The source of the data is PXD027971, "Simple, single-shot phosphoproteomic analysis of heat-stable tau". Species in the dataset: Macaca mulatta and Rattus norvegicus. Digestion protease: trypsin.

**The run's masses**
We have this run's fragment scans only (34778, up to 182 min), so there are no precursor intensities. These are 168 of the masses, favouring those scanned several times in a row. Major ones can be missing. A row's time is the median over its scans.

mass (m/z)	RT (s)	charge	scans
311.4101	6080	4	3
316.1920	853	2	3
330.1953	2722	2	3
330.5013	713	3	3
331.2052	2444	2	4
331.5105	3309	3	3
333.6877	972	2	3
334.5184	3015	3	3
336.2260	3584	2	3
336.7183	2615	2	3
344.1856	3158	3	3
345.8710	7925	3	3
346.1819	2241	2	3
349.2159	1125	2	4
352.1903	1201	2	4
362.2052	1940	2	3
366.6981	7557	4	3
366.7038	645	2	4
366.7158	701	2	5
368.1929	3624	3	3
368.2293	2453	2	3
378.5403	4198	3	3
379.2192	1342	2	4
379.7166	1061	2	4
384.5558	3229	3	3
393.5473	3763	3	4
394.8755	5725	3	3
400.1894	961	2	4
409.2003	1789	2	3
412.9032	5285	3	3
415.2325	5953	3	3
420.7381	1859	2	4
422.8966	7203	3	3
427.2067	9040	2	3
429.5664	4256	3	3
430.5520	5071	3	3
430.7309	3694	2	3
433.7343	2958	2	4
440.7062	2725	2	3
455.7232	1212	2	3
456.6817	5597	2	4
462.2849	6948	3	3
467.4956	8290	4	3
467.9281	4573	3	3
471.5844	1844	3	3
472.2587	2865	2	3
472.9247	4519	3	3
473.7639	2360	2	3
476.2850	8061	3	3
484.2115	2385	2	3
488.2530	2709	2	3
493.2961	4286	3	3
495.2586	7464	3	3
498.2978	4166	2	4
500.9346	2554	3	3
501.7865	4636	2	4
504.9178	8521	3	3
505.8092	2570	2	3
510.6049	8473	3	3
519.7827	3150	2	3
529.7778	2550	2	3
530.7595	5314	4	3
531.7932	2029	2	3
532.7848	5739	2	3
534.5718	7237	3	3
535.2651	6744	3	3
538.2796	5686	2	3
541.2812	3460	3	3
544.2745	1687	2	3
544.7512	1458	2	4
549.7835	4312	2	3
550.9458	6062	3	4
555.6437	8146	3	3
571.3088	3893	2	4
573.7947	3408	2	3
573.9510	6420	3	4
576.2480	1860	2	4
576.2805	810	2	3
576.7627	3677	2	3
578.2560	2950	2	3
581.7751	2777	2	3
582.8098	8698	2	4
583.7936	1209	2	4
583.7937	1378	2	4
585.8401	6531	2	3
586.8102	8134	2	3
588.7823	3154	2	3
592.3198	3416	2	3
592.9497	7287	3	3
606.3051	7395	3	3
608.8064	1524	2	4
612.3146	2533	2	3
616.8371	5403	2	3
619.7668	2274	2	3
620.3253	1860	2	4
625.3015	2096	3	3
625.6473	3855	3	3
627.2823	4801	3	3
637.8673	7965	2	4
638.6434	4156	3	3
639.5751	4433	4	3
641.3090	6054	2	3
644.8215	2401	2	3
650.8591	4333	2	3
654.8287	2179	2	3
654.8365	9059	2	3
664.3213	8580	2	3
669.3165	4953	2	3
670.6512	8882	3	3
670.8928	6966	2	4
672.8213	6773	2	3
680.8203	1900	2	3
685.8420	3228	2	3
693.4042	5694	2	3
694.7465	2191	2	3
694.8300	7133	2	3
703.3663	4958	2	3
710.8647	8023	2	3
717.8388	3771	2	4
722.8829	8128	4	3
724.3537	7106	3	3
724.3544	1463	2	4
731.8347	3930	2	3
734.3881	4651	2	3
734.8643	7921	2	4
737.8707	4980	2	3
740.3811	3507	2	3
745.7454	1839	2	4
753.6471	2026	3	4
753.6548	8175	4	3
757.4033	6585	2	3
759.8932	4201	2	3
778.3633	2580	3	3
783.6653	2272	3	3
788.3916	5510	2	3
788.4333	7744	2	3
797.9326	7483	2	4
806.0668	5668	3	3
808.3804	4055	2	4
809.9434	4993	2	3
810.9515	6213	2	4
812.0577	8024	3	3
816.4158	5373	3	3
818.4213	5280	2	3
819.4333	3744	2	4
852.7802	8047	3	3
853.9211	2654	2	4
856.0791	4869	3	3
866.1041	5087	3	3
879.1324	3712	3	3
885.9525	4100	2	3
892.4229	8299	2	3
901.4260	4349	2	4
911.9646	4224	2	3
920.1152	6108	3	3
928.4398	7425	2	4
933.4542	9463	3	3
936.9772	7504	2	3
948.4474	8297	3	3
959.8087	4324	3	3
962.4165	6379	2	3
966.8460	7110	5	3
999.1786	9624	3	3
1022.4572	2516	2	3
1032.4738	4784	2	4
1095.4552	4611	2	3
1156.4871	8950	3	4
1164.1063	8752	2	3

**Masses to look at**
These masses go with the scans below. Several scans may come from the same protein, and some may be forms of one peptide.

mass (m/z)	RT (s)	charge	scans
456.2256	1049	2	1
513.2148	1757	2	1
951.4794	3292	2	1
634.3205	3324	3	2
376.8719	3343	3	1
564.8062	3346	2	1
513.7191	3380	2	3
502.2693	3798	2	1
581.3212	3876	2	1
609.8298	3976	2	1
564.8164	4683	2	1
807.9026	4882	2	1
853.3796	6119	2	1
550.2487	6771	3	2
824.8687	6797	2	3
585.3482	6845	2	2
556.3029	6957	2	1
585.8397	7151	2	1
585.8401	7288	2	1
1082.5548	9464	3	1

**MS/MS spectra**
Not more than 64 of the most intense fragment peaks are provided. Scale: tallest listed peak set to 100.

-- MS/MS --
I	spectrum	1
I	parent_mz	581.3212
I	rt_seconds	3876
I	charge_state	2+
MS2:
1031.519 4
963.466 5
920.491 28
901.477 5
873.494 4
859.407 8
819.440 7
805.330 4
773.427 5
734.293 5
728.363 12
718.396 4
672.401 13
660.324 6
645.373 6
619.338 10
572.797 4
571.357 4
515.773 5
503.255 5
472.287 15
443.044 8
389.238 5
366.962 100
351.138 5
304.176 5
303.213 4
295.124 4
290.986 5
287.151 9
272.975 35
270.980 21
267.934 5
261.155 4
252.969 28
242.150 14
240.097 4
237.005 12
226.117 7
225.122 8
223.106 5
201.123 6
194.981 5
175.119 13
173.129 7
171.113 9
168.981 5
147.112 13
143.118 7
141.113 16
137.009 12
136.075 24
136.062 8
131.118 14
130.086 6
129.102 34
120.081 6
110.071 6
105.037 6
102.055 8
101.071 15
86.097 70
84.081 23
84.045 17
Candidate sequences:
- IQTTVTELQ[Deamidated]K, 0.98
Protein: Early endosome antigen 1 (EEA1, A0A5F7ZEM7)
Peak labels: 147.112 y1, 389.238 y3, 718.396 y6, 819.440 y7, 920.491 y8, 242.150 b2, 129.102 y1-H2O, 130.086 y1-NH3, 1031.519 y9-NH3, 515.773 y9-H2O++, 225.122 b2-NH3, 84.045 E-H2O immonium, 84.081 K-NH3 immonium, 86.097 L/I immonium, 101.071 Q immonium, 102.055 E immonium

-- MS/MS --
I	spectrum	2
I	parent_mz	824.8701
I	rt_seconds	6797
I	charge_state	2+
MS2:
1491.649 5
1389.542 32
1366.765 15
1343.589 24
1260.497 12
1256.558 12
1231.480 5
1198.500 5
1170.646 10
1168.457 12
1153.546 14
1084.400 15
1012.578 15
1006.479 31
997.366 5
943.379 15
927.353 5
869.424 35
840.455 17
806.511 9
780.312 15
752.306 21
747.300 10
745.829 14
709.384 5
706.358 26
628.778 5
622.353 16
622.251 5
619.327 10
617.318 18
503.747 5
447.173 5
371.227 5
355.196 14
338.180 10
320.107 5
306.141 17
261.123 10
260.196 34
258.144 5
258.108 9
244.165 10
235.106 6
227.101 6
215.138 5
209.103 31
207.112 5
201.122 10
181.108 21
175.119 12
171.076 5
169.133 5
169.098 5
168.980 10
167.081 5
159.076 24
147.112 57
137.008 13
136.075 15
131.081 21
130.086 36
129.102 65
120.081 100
Candidate sequences:
- SAFSCFHYSTEEIK, 0.99
Protein: Mitochondrial intermembrane space import and assembly protein 40 (EGK_20377, G7NST1)
Peak labels: 147.112 y1, 260.196 y2, 619.327 y5, 706.358 y6, 869.424 y7, 1006.479 y8, 503.747 y8++, 1153.546 y9, 1256.558 y10, 628.778 y10++, 1343.589 y11, 745.829 y12++, 159.076 b2, 306.141 b3, 780.312 b7, 943.379 b8, 1260.497 b11, 1389.542 b12, 129.102 y1-H2O, 130.086 y1-NH3, 371.227 y3-H2O, 131.081 a2, 207.112 internal FS-CO, 235.106 internal FS, 447.173 internal STEE, 120.081 F immonium, 136.075 Y immonium

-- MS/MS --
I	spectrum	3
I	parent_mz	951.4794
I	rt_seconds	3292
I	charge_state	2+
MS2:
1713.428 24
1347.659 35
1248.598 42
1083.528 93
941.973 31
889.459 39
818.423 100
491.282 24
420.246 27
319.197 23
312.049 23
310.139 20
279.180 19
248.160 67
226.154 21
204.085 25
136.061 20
Candidate sequences:
- KPAEQVEETAPTEATATK as its M+1 isotope, 0.99
Protein: Mitochondrial intermembrane space import and assembly protein 40 (EGK_20377, G7NST1)
Peak labels: 248.160 y2, 319.197 y3, 420.246 y4, 491.282 y5, 818.423 y8, 889.459 y9, 1248.598 y12, 1347.659 y13, 226.154 b2, 1083.528 b10, 279.180 b3-H2O, 941.973 prec-H2O++

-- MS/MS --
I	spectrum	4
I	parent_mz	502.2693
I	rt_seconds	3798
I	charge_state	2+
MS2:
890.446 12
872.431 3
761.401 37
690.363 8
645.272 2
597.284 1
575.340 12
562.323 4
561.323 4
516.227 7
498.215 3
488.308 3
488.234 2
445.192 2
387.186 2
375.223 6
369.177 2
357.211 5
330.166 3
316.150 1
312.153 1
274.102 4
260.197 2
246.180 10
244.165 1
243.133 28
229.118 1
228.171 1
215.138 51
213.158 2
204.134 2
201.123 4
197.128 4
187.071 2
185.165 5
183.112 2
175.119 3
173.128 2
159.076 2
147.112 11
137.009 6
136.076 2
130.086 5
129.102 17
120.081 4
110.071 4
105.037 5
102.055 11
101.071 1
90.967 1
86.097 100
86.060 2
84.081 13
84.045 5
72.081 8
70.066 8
Candidate sequences:
- LEADSLEVK, 0.99
Protein: Early endosome antigen 1 (EEA1, A0A5F7ZEM7)
Peak labels: 147.112 y1, 246.180 y2, 375.223 y3, 488.308 y4, 575.340 y5, 690.363 y6, 761.401 y7, 890.446 y8, 243.133 b2, 516.227 b5, 129.102 y1-H2O, 130.086 y1-NH3, 228.171 y2-H2O, 357.211 y3-H2O, 872.431 y8-H2O, 498.215 b5-H2O, 215.138 a2, 488.234 a5, 159.076 internal AD-CO, 173.128 internal SL-CO, 183.112 internal SL-H2O, 187.071 internal AD, 201.123 internal SL, 229.118 internal EV, 274.102 internal ADS, 312.153 internal SLE-H2O, 316.150 internal DSL, 330.166 internal SLE, 387.186 internal ADSL, 445.192 internal DSLE, 72.081 V immonium, 84.045 E-H2O immonium, 84.081 K-NH3 immonium, 86.097 L/I immonium, 102.055 E immonium

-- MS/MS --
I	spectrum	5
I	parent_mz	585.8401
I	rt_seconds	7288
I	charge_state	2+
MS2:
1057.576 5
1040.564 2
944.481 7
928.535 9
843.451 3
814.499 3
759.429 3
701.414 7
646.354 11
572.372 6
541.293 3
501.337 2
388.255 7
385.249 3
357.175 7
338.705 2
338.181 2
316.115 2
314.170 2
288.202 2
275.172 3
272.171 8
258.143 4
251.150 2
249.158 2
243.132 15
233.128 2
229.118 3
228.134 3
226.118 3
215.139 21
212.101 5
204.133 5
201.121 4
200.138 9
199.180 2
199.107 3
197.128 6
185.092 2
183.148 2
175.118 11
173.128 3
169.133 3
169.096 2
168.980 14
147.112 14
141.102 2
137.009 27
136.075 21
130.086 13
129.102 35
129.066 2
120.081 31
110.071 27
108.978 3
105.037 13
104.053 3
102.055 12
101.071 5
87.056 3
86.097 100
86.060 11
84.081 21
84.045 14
Candidate sequences:
- IQ[Deamidated]NLEALLQK, 0.99
Protein: Early endosome antigen 1 (EEA1, A0A5F7ZEM7)
Peak labels: 147.112 y1, 275.172 y2, 388.255 y3, 501.337 y4, 572.372 y5, 701.414 y6, 814.499 y7, 928.535 y8, 1057.576 y9, 243.132 b2, 357.175 b3, 129.102 y1-H2O, 130.086 y1-NH3, 258.143 y2-NH3, 1040.564 y9-NH3, 215.139 a2, 314.170 internal LEA, 84.045 E-H2O immonium, 84.081 K-NH3 immonium, 86.097 L/I immonium, 87.056 N immonium, 101.071 Q immonium, 102.055 E immonium

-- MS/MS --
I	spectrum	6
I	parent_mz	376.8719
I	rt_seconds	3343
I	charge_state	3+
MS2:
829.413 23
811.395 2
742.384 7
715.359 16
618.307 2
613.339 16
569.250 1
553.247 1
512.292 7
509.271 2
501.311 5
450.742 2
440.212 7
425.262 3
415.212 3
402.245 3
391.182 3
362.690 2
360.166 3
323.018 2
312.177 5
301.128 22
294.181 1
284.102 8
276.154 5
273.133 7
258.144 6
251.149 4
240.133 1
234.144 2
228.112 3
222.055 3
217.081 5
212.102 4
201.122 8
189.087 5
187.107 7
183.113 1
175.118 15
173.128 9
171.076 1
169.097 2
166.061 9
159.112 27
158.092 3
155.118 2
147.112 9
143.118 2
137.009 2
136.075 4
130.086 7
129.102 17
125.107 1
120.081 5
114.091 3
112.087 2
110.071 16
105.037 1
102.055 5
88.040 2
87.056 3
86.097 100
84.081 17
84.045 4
Candidate sequences:
- LSVSETSLHR, 0.99
Protein: Early endosome antigen 1 (EEA1, A0A5F7ZEM7)
Peak labels: 175.118 y1, 312.177 y2, 425.262 y3, 512.292 y4, 613.339 y5, 742.384 y6, 829.413 y7, 415.212 y7++, 201.122 b2, 158.092 y1-NH3, 362.690 y6-H2O++, 811.395 y7-H2O, 183.113 b2-H2O, 173.128 a2, 159.112 internal SV-CO, 169.097 internal SV-H2O, 171.076 internal TS-H2O, 187.107 internal SV, 189.087 internal TS, 217.081 internal SE, 251.149 internal LH, 84.045 E-H2O immonium, 86.097 L/I immonium, 102.055 E immonium, 110.071 H immonium, 112.087 R-NH3 immonium

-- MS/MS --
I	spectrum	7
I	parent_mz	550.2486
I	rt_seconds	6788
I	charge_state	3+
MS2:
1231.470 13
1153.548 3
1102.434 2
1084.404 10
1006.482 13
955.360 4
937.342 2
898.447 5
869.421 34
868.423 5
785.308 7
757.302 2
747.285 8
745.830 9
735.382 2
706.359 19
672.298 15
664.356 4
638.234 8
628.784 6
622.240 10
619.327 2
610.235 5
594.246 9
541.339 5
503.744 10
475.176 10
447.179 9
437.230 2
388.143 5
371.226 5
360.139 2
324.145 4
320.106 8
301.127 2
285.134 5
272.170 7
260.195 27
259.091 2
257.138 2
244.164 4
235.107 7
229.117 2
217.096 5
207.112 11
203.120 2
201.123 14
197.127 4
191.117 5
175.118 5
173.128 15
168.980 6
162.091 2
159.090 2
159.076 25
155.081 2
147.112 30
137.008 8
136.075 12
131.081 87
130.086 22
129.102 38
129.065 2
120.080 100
Same neutral mass as scan 2, at another charge and at about the same time. Shared peaks include scan 2's y5, y6, y7, y8, y8++, y9, y10++ and y12++.
Candidate sequences:
- SAFSCFHYSTEEIK, 0.99
Protein: Mitochondrial intermembrane space import and assembly protein 40 (EGK_20377, G7NST1)
Peak labels: 147.112 y1, 260.195 y2, 619.327 y5, 706.359 y6, 869.421 y7, 1006.482 y8, 503.744 y8++, 1153.548 y9, 628.784 y10++, 672.298 y11++, 745.830 y12++, 159.076 b2, 129.102 y1-H2O, 130.086 y1-NH3, 371.226 y3-H2O, 131.081 a2, 207.112 internal FS-CO, 217.096 internal FS-H2O, 235.107 internal FS, 257.138 internal FH-CO, 259.091 internal EE, 285.134 internal FH, 301.127 internal HY, 360.139 internal TEE, 388.143 internal CFH, 475.176 internal SCFH, 120.080 F immonium, 136.075 Y immonium

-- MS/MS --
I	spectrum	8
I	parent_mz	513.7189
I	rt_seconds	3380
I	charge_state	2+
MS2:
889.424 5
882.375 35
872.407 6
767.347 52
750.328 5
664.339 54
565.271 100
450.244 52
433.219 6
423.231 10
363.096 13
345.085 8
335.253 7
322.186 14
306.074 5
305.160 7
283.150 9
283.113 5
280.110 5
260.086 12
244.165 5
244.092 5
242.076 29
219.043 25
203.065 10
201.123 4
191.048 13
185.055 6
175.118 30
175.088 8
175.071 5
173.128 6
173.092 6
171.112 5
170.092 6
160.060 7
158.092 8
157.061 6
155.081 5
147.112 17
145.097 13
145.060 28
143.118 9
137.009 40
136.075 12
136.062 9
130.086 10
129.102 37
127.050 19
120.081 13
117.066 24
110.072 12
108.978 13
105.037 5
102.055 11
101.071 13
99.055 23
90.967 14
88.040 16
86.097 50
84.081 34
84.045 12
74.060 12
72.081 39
Candidate sequences:
- GSDCVDQFR, 0.99
Protein: Mitochondrial intermembrane space import and assembly protein 40 (EGK_20377, G7NST1)
Peak labels: 175.118 y1, 322.186 y2, 450.244 y3, 565.271 y4, 664.339 y5, 767.347 y6, 882.375 y7, 145.060 b2, 260.086 b3, 363.096 b4, 158.092 y1-NH3, 305.160 y2-NH3, 433.219 y3-NH3, 750.328 y6-NH3, 127.050 b2-H2O, 242.076 b3-H2O, 345.085 b4-H2O, 117.066 a2, 175.071 internal SD-CO, 185.055 internal SD-H2O, 191.048 internal DC-CO, 203.065 internal SD, 219.043 internal DC, 244.092 internal DQ, 306.074 internal SDC, 72.081 V immonium, 84.045 Q-NH3 immonium, 88.040 D immonium, 101.071 Q immonium, 120.081 F immonium

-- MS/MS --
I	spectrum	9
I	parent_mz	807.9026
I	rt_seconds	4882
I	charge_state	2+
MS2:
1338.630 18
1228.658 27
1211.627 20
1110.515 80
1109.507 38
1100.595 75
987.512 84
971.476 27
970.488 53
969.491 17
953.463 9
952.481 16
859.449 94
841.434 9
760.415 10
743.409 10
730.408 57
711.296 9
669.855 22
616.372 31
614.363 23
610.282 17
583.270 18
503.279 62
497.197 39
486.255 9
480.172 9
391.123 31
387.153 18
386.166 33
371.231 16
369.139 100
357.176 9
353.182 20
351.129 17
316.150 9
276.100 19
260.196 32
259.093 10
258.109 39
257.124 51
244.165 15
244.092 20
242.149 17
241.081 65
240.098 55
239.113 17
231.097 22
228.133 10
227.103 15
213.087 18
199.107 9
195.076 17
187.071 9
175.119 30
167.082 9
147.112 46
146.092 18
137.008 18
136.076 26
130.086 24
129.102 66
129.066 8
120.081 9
Candidate sequences:
- EEQQLQENINELK, 0.99
Protein: Early endosome antigen 1 (EEA1, A0A5F7ZEM7)
Peak labels: 147.112 y1, 260.196 y2, 503.279 y4, 616.372 y5, 730.408 y6, 859.449 y7, 987.512 y8, 1100.595 y9, 1228.658 y10, 259.093 b2, 387.153 b3, 129.102 y1-H2O, 130.086 y1-NH3, 371.231 y3-H2O, 486.255 y4-NH3, 841.434 y7-H2O, 969.491 y8-H2O, 970.488 y8-NH3, 1211.627 y10-NH3, 669.855 y11-H2O++, 241.081 b2-H2O, 369.139 b3-H2O, 497.197 b4-H2O, 610.282 b5-H2O, 231.097 a2, 228.133 internal NI, 240.098 internal EQ-H2O, 242.149 internal QL, 244.092 internal EN, 257.124 internal QQ, 258.109 internal EQ, 357.176 internal ENI, 386.166 internal EQQ

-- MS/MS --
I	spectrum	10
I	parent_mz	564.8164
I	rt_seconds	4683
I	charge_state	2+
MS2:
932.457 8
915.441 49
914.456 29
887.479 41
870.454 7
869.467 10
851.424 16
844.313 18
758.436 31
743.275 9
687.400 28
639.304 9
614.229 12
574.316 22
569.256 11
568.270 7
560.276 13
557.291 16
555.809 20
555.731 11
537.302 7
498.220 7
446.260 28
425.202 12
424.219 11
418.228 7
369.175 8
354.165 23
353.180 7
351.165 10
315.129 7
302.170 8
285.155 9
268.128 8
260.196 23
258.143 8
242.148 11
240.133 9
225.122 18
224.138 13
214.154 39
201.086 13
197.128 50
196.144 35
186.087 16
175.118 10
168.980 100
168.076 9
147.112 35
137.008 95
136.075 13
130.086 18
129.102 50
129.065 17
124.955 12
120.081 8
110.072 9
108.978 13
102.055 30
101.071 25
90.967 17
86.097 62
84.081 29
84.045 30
Candidate sequences:
- QIEALQGELK, 0.99
Protein: Early endosome antigen 1 (EEA1, A0A5F7ZEM7)
Peak labels: 147.112 y1, 260.196 y2, 446.260 y4, 574.316 y5, 687.400 y6, 758.436 y7, 887.479 y8, 242.148 b2, 129.102 y1-H2O, 130.086 y1-NH3, 557.291 y5-NH3, 869.467 y8-H2O, 870.454 y8-NH3, 224.138 b2-H2O, 225.122 b2-NH3, 353.180 b3-H2O, 354.165 b3-NH3, 424.219 b4-H2O, 425.202 b4-NH3, 537.302 b5-H2O, 851.424 b8-H2O, 101.071 a1, 214.154 a2, 555.809 prec-H2O++, 315.129 internal QGE, 84.045 E-H2O immonium, 84.081 K-NH3 immonium, 86.097 L/I immonium, 102.055 E immonium

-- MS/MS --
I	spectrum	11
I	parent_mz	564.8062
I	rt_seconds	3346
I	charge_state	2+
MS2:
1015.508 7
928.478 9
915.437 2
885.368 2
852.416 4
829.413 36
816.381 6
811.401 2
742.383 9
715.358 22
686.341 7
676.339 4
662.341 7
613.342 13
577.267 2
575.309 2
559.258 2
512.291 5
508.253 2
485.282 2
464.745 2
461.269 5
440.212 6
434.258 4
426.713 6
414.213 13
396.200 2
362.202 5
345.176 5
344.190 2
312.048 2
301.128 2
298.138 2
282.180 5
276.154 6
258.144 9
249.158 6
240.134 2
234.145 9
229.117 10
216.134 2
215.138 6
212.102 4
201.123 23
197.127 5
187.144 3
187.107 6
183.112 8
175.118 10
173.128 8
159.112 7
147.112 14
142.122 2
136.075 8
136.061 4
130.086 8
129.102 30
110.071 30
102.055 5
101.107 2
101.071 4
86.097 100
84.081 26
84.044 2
Same neutral mass as scan 6, at another charge and at about the same time. Recurring here: that scan's b2, y1, y4, y5, y6 and y7.
Candidate sequences:
- LSVSETSLHR, 0.99
Protein: Early endosome antigen 1 (EEA1, A0A5F7ZEM7)
Peak labels: 175.118 y1, 512.291 y4, 613.342 y5, 742.383 y6, 829.413 y7, 928.478 y8, 464.745 y8++, 1015.508 y9, 508.253 y9++, 201.123 b2, 811.401 y7-H2O, 183.112 b2-H2O, 282.180 b3-H2O, 686.341 b7-H2O, 173.128 a2, 159.112 internal SV-CO, 187.107 internal SV, 84.044 E-H2O immonium, 86.097 L/I immonium, 102.055 E immonium, 110.071 H immonium

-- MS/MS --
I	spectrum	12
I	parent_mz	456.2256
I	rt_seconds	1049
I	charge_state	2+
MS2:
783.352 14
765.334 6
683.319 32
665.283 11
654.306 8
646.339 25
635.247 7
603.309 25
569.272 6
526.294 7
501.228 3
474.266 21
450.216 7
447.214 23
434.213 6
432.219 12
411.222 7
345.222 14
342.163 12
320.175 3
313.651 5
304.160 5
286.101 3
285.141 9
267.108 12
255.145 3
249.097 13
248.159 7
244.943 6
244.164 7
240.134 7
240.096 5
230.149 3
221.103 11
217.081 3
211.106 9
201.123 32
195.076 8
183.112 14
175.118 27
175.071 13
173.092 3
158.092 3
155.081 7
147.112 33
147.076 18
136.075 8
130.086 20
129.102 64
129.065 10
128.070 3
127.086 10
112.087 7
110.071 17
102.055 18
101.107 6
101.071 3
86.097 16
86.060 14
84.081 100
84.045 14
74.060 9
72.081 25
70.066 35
Candidate sequences:
- KEQDYTK, 0.99
Protein: Early endosome antigen 1 (EEA1, A0A5F7ZEM7)
Peak labels: 147.112 y1, 248.159 y2, 411.222 y3, 654.306 y5, 783.352 y6, 501.228 b4, 765.334 b6, 129.102 y1-H2O, 130.086 y1-NH3, 240.134 b2-H2O, 101.107 a1, 230.149 a2, 447.214 prec-H2O++, 74.060 T immonium, 84.045 E-H2O immonium, 84.081 K-NH3 immonium, 101.071 Q immonium, 102.055 E immonium, 136.075 Y immonium

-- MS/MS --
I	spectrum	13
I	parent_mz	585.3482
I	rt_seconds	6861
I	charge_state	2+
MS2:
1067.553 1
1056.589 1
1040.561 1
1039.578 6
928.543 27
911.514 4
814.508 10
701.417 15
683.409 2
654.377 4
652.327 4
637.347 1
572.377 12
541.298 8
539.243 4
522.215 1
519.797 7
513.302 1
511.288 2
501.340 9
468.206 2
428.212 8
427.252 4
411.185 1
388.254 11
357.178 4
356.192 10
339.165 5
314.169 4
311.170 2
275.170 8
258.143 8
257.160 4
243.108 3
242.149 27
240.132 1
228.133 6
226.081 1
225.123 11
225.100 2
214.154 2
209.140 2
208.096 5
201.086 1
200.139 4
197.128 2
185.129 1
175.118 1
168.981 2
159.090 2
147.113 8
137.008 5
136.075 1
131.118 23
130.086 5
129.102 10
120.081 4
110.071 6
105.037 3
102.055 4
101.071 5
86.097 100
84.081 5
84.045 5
Against scan 5, the neutral mass is about 0.98 Da lighter. The peaks in common include that scan's y1, y2, y3, y4, y5, y6, y7 and y8. Moved by the same mass: that scan's b2 to 242.149, b3 to 356.192, y9 to 1056.589.
Candidate sequences:
- IQNLEALLQK, 0.99
Protein: Early endosome antigen 1 (EEA1, A0A5F7ZEM7)
Peak labels: 147.113 y1, 275.170 y2, 388.254 y3, 501.340 y4, 572.377 y5, 701.417 y6, 814.508 y7, 928.543 y8, 1056.589 y9, 242.149 b2, 356.192 b3, 129.102 y1-H2O, 130.086 y1-NH3, 257.160 y2-H2O, 258.143 y2-NH3, 683.409 y6-H2O, 911.514 y8-NH3, 1039.578 y9-NH3, 519.797 y9-H2O++, 225.123 b2-NH3, 339.165 b3-NH3, 652.327 b6-NH3, 214.154 a2, 185.129 internal AL, 200.139 internal NL-CO, 201.086 internal EA, 228.133 internal NL, 243.108 internal QN, 314.169 internal LEA, 357.178 internal NLE, 427.252 internal LEAL, 428.212 internal NLEA, 84.045 E-H2O immonium, 84.081 K-NH3 immonium, 86.097 L/I immonium, 101.071 Q immonium, 102.055 E immonium

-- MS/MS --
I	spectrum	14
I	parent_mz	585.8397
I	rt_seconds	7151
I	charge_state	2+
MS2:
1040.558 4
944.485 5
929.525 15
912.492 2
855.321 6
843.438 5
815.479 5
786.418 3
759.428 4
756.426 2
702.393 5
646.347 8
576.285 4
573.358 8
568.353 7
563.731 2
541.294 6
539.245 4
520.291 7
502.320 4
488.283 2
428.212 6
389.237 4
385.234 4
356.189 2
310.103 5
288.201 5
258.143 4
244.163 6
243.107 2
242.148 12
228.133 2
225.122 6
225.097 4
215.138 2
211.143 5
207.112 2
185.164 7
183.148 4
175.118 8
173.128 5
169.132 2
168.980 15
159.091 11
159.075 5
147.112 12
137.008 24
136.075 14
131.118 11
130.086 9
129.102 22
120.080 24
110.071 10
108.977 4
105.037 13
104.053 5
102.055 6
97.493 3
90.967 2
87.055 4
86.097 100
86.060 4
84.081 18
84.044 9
Relative to scan 13, the neutral mass is about 0.98 Da heavier. The peaks in common include scan 13's b2, b3 and y1. Moved by the same mass: scan 13's y3 to 389.237, y4 to 502.320, y5 to 573.358, y6 to 702.393, y7 to 815.479.
Candidate sequences:
- IQNLEALLQ[Deamidated]K, 0.98
Protein: Early endosome antigen 1 (EEA1, A0A5F7ZEM7)
Peak labels: 147.112 y1, 389.237 y3, 502.320 y4, 573.358 y5, 702.393 y6, 815.479 y7, 929.525 y8, 242.148 b2, 356.189 b3, 129.102 y1-H2O, 130.086 y1-NH3, 258.143 y2-H2O, 912.492 y8-NH3, 1040.558 y9-NH3, 520.291 y9-H2O++, 225.122 b2-NH3, 428.212 internal NLEA, 84.044 E-H2O immonium, 84.081 K-NH3 immonium, 86.097 L/I immonium, 87.055 N immonium, 102.055 E immonium

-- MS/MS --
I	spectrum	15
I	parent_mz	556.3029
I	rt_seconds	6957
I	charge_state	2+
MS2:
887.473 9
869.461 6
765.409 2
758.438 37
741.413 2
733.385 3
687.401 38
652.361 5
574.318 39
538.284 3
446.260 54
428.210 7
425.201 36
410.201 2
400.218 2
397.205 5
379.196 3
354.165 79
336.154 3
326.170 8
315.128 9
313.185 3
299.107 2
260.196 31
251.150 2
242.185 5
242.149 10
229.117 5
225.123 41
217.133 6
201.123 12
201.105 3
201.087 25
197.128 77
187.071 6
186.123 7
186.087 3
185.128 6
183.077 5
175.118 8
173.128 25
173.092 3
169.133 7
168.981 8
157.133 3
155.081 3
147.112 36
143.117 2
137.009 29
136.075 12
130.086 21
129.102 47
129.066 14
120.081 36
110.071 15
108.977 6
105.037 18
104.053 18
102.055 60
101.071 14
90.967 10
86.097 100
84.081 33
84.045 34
Relative to scan 10, this peptide measures about 17.03 Da lighter. Recurring here: scan 10's y1, y2, y4, y5, y6, y7 and y8. Moved by the same mass: that scan's b2 to 225.123.
Candidate sequences:
- [Gln->pyro-Glu]-QIEALQGELK, 0.99
Protein: Early endosome antigen 1 (EEA1, A0A5F7ZEM7)
Peak labels: 147.112 y1, 260.196 y2, 446.260 y4, 574.318 y5, 687.401 y6, 758.438 y7, 887.473 y8, 225.123 b2, 354.165 b3, 425.201 b4, 538.284 b5, 129.102 y1-H2O, 130.086 y1-NH3, 242.185 y2-H2O, 741.413 y7-NH3, 336.154 b3-H2O, 84.045 a1, 197.128 a2, 326.170 a3, 397.205 a4, 157.133 internal AL-CO, 173.092 internal EA-CO, 183.077 internal EA-H2O, 185.128 internal AL, 186.087 internal QG, 187.071 internal GE, 201.087 internal EA, 242.149 internal LQ, 313.185 internal ALQ, 315.128 internal QGE, 428.210 internal LQGE, 84.081 K-NH3 immonium, 86.097 L/I immonium, 101.071 Q immonium, 102.055 E immonium

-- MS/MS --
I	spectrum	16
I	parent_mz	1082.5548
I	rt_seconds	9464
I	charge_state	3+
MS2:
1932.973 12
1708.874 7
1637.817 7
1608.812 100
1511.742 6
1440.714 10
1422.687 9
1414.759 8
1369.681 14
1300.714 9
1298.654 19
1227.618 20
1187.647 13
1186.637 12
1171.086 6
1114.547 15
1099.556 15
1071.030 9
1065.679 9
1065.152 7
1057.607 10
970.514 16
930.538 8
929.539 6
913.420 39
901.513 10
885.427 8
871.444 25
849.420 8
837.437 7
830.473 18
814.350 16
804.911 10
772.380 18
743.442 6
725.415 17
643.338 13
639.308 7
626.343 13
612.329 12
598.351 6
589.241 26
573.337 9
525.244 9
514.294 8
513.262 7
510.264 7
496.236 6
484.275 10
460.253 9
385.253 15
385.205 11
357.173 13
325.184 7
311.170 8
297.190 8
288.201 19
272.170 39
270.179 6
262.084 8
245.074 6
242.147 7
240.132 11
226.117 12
Candidate sequences:
- IQDVGLVPMGGVM[Oxidation]PGAVPAAAAQEVVEEEIPR, 0.55
- IQDVGLVPM[Oxidation]GGVMPGAVPAAAAQEVVEEEIPR, 0.45
Same sequence; the site is what is uncertain.
Protein: Mitochondrial dicarboxylate carrier (SLC25A10, F7H0R4)
Peak labels, taking the likeliest candidate: 272.170 y2, 385.253 y3, 514.294 y4, 643.338 y5, 772.380 y6, 871.444 y7, 970.514 y8, 1099.556 y9, 1227.618 y10, 1298.654 y11, 1369.681 y12, 1440.714 y13, 1511.742 y14, 1608.812 y15, 804.911 y15++, 1932.973 y19, 242.147 b2, 357.173 b3, 513.262 b5, 626.343 b6, 725.415 b7, 1637.817 b17, 1422.687 y13-H2O, 496.236 b5-NH3, 598.351 a6, 226.117 internal PGA, 240.132 internal PAA, 270.179 internal VGL, 311.170 internal PAAA, 325.184 internal PGAV, 385.205 internal DVGL, 510.264 internal PAAAAQ, 589.241 internal PMGGVM[Oxidation]

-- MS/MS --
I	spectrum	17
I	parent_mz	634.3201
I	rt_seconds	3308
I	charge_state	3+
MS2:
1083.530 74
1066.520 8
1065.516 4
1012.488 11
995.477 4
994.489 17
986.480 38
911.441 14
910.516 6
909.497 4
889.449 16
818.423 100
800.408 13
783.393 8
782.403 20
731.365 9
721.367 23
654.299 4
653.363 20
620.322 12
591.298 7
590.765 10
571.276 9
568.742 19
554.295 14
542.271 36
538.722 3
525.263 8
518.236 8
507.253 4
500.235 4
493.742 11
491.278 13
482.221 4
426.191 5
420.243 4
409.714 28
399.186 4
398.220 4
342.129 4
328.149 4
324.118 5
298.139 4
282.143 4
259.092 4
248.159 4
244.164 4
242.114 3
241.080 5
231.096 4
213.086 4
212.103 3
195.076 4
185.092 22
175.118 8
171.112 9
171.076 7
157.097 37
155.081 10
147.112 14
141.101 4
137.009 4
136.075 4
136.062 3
Candidate sequences:
- KPAEQVEETAPTEATATK, 0.99
Protein: Mitochondrial intermembrane space import and assembly protein 40 (EGK_20377, G7NST1)
Peak labels: 147.112 y1, 248.159 y2, 420.243 y4, 491.278 y5, 620.322 y6, 721.367 y7, 818.423 y8, 409.714 y8++, 889.449 y9, 554.295 b5, 653.363 b6, 782.403 b7, 911.441 b8, 1012.488 b9, 1083.530 b10, 542.271 b10++, 800.408 y8-H2O, 994.489 b9-H2O, 995.477 b9-NH3, 1065.516 b10-H2O, 1066.520 b10-NH3, 213.086 internal ET-H2O, 231.096 internal ET, 241.080 internal EE-H2O, 259.092 internal EE, 298.139 internal PAE, 328.149 internal PTE, 399.186 internal ETAP, 500.235 internal PTEAT, 525.263 internal PAEQV

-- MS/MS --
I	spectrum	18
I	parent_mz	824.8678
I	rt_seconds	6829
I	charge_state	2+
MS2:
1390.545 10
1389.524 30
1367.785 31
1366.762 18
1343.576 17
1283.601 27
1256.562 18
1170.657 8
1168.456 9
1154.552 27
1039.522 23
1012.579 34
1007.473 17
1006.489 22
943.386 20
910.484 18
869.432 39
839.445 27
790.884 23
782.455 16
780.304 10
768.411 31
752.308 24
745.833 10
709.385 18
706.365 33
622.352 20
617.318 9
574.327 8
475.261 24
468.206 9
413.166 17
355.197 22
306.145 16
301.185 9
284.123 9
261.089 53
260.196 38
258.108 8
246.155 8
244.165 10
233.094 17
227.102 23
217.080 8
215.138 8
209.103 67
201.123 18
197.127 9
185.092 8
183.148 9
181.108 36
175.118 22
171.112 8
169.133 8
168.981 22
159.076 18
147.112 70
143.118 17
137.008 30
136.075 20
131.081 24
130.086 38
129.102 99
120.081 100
The same neutral mass as scan 7, at another charge. Shared peaks include that scan's b2, y1, y2, y6, y7, y8 and y12++.
Candidate sequences:
- SAFSCFHYSTEEIK, 0.99
Protein: Mitochondrial intermembrane space import and assembly protein 40 (EGK_20377, G7NST1)
Peak labels: 147.112 y1, 260.196 y2, 706.365 y6, 869.432 y7, 1006.489 y8, 1256.562 y10, 1343.576 y11, 745.833 y12++, 159.076 b2, 306.145 b3, 780.304 b7, 943.386 b8, 1389.524 b12, 129.102 y1-H2O, 130.086 y1-NH3, 131.081 a2, 120.081 F immonium, 136.075 Y immonium

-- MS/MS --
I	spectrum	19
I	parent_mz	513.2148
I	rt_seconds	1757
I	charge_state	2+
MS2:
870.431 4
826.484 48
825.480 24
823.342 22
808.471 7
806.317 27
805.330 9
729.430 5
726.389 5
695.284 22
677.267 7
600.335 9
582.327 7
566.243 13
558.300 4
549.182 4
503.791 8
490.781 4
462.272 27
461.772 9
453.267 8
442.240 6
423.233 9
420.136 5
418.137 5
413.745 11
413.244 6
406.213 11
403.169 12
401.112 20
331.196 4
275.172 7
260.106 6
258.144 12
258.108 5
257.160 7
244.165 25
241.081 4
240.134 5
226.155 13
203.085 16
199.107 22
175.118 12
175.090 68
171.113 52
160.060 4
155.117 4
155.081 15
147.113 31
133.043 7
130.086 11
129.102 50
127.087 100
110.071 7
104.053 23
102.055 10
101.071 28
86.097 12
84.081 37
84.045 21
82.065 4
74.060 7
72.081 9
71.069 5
Candidate sequences:
- AMQEC[Carbamidomethyl]MQK, 0.99
Protein: Mitochondrial intermembrane space import and assembly protein 40 (EGK_20377, G7NST1)
Peak labels: 147.113 y1, 275.172 y2, 406.213 y3, 566.243 y4, 695.284 y5, 823.342 y6, 203.085 b2, 129.102 y1-H2O, 130.086 y1-NH3, 257.160 y2-H2O, 258.144 y2-NH3, 677.267 y5-H2O, 805.330 y6-H2O, 806.317 y6-NH3, 403.169 y6-H2O++, 175.090 a2, 418.137 internal QEC[Carbamidomethyl], 420.136 internal C[Carbamidomethyl]MQ, 549.182 internal MQEC[Carbamidomethyl], 84.045 E-H2O immonium, 84.081 K-NH3 immonium, 101.071 Q immonium, 102.055 E immonium, 104.053 M immonium, 133.043 C(cam) immonium

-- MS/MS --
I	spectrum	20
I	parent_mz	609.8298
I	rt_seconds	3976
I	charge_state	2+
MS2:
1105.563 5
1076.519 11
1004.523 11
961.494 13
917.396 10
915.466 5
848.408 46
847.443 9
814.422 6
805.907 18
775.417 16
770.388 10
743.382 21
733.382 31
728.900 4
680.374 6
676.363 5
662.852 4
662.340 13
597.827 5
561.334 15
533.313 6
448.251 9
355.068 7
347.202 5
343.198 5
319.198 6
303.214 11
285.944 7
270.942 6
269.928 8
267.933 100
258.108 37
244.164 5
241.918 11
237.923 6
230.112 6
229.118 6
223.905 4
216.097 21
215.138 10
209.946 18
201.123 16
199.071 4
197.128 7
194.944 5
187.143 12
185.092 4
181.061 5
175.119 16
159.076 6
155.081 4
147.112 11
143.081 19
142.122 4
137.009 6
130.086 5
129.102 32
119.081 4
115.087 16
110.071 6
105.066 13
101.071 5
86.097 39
Candidate sequences:
- ITTQLDQ[Deamidated]VTAK, 0.85
Protein: Early endosome antigen 1 (EEA1, A0A5F7ZEM7)
Peak labels: 147.112 y1, 319.198 y3, 775.417 y7, 1004.523 y9, 1105.563 y10, 215.138 b2, 129.102 y1-H2O, 130.086 y1-NH3, 201.123 y2-NH3, 197.128 b2-H2O, 187.143 a2, 86.097 L/I immonium, 101.071 Q immonium

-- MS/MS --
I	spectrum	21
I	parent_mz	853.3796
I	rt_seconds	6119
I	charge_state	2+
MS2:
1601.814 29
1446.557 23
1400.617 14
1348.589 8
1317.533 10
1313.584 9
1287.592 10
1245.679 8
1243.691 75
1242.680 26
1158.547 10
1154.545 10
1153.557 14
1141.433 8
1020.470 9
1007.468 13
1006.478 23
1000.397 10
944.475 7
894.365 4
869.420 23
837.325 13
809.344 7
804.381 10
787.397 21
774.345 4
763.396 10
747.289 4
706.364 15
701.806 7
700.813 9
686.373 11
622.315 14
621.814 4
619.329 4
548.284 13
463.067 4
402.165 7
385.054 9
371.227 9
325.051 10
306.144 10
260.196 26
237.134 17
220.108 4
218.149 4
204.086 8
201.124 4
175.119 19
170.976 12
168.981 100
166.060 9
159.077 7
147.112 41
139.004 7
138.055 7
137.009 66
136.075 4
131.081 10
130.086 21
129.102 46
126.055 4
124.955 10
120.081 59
Relative to scan 2, the neutral mass is about 57.02 Da heavier. Shared peaks include that scan's b3, y1, y2, y5, y6, y7, y8 and y9. Shifted by that mass: that scan's b7 to 837.325, b8 to 1000.397, b11 to 1317.533, b12 to 1446.557, y10 to 1313.584.
Candidate sequences:
- SAFSC[Carbamidomethyl]FHYSTEEIK, 0.99
Protein: Mitochondrial intermembrane space import and assembly protein 40 (EGK_20377, G7NST1)
Peak labels: 147.112 y1, 260.196 y2, 619.329 y5, 706.364 y6, 869.420 y7, 1006.478 y8, 1153.557 y9, 1313.584 y10, 1400.617 y11, 700.813 y11++, 774.345 y12++, 159.077 b2, 306.144 b3, 837.325 b7, 1000.397 b8, 1317.533 b11, 1446.557 b12, 129.102 y1-H2O, 130.086 y1-NH3, 371.227 y3-H2O, 131.081 a2, 809.344 a7, 120.081 F immonium, 136.075 Y immonium

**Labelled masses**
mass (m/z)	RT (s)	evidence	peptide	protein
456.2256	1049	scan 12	KEQDYTK	EEA1
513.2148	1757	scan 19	AMQEC[Carbamidomethyl]MQK	Mitochondrial intermembrane space import and assembly protein 40 (G7NST1)
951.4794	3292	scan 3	KPAEQVEETAPTEATATK as its M+1 isotope	Mitochondrial intermembrane space import and assembly protein 40 (G7NST1)
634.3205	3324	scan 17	KPAEQVEETAPTEATATK	Mitochondrial intermembrane space import and assembly protein 40 (G7NST1)
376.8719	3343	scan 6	LSVSETSLHR	EEA1
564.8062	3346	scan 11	LSVSETSLHR	EEA1
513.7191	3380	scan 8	GSDCVDQFR	Mitochondrial intermembrane space import and assembly protein 40 (G7NST1)
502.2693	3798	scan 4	LEADSLEVK	EEA1
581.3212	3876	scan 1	IQTTVTELQ[Deamidated]K	EEA1
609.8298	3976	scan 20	ITTQLDQ[Deamidated]VTAK	EEA1
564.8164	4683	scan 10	QIEALQGELK	EEA1
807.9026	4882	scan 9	EEQQLQENINELK	EEA1
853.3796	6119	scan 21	SAFSC[Carbamidomethyl]FHYSTEEIK	Mitochondrial intermembrane space import and assembly protein 40 (G7NST1)
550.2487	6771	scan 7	SAFSCFHYSTEEIK	Mitochondrial intermembrane space import and assembly protein 40 (G7NST1)
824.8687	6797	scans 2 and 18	SAFSCFHYSTEEIK	Mitochondrial intermembrane space import and assembly protein 40 (G7NST1)
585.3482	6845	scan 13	IQNLEALLQK	EEA1
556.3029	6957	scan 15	[Gln->pyro-Glu]-QIEALQGELK	EEA1
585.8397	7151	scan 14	IQNLEALLQ[Deamidated]K	EEA1
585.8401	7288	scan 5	IQ[Deamidated]NLEALLQK	EEA1
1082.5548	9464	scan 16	IQDVGLVPMGGVM[Oxidation]PGAVPAAAAQEVVEEEIPR (site uncertain)	SLC25A10

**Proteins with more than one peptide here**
- Scans 1, 4, 5, 6, 9, 10, 11, 12, 13, 14, 15 and 20: 8 peptides of Early endosome antigen 1 (EEA1, A0A5F7ZEM7). These scans cover residues 356-362, 395-404, 567-576, 728-738, 777-785, 876-885, 995-1007 and 1016-1025 of its 1453 residues.
- Scans 2, 3, 7, 8, 17, 18, 19 and 21: 4 peptides of Mitochondrial intermembrane space import and assembly protein 40 (EGK_20377, G7NST1). These scans cover residues 70-100 and 119-136 of its 142 residues.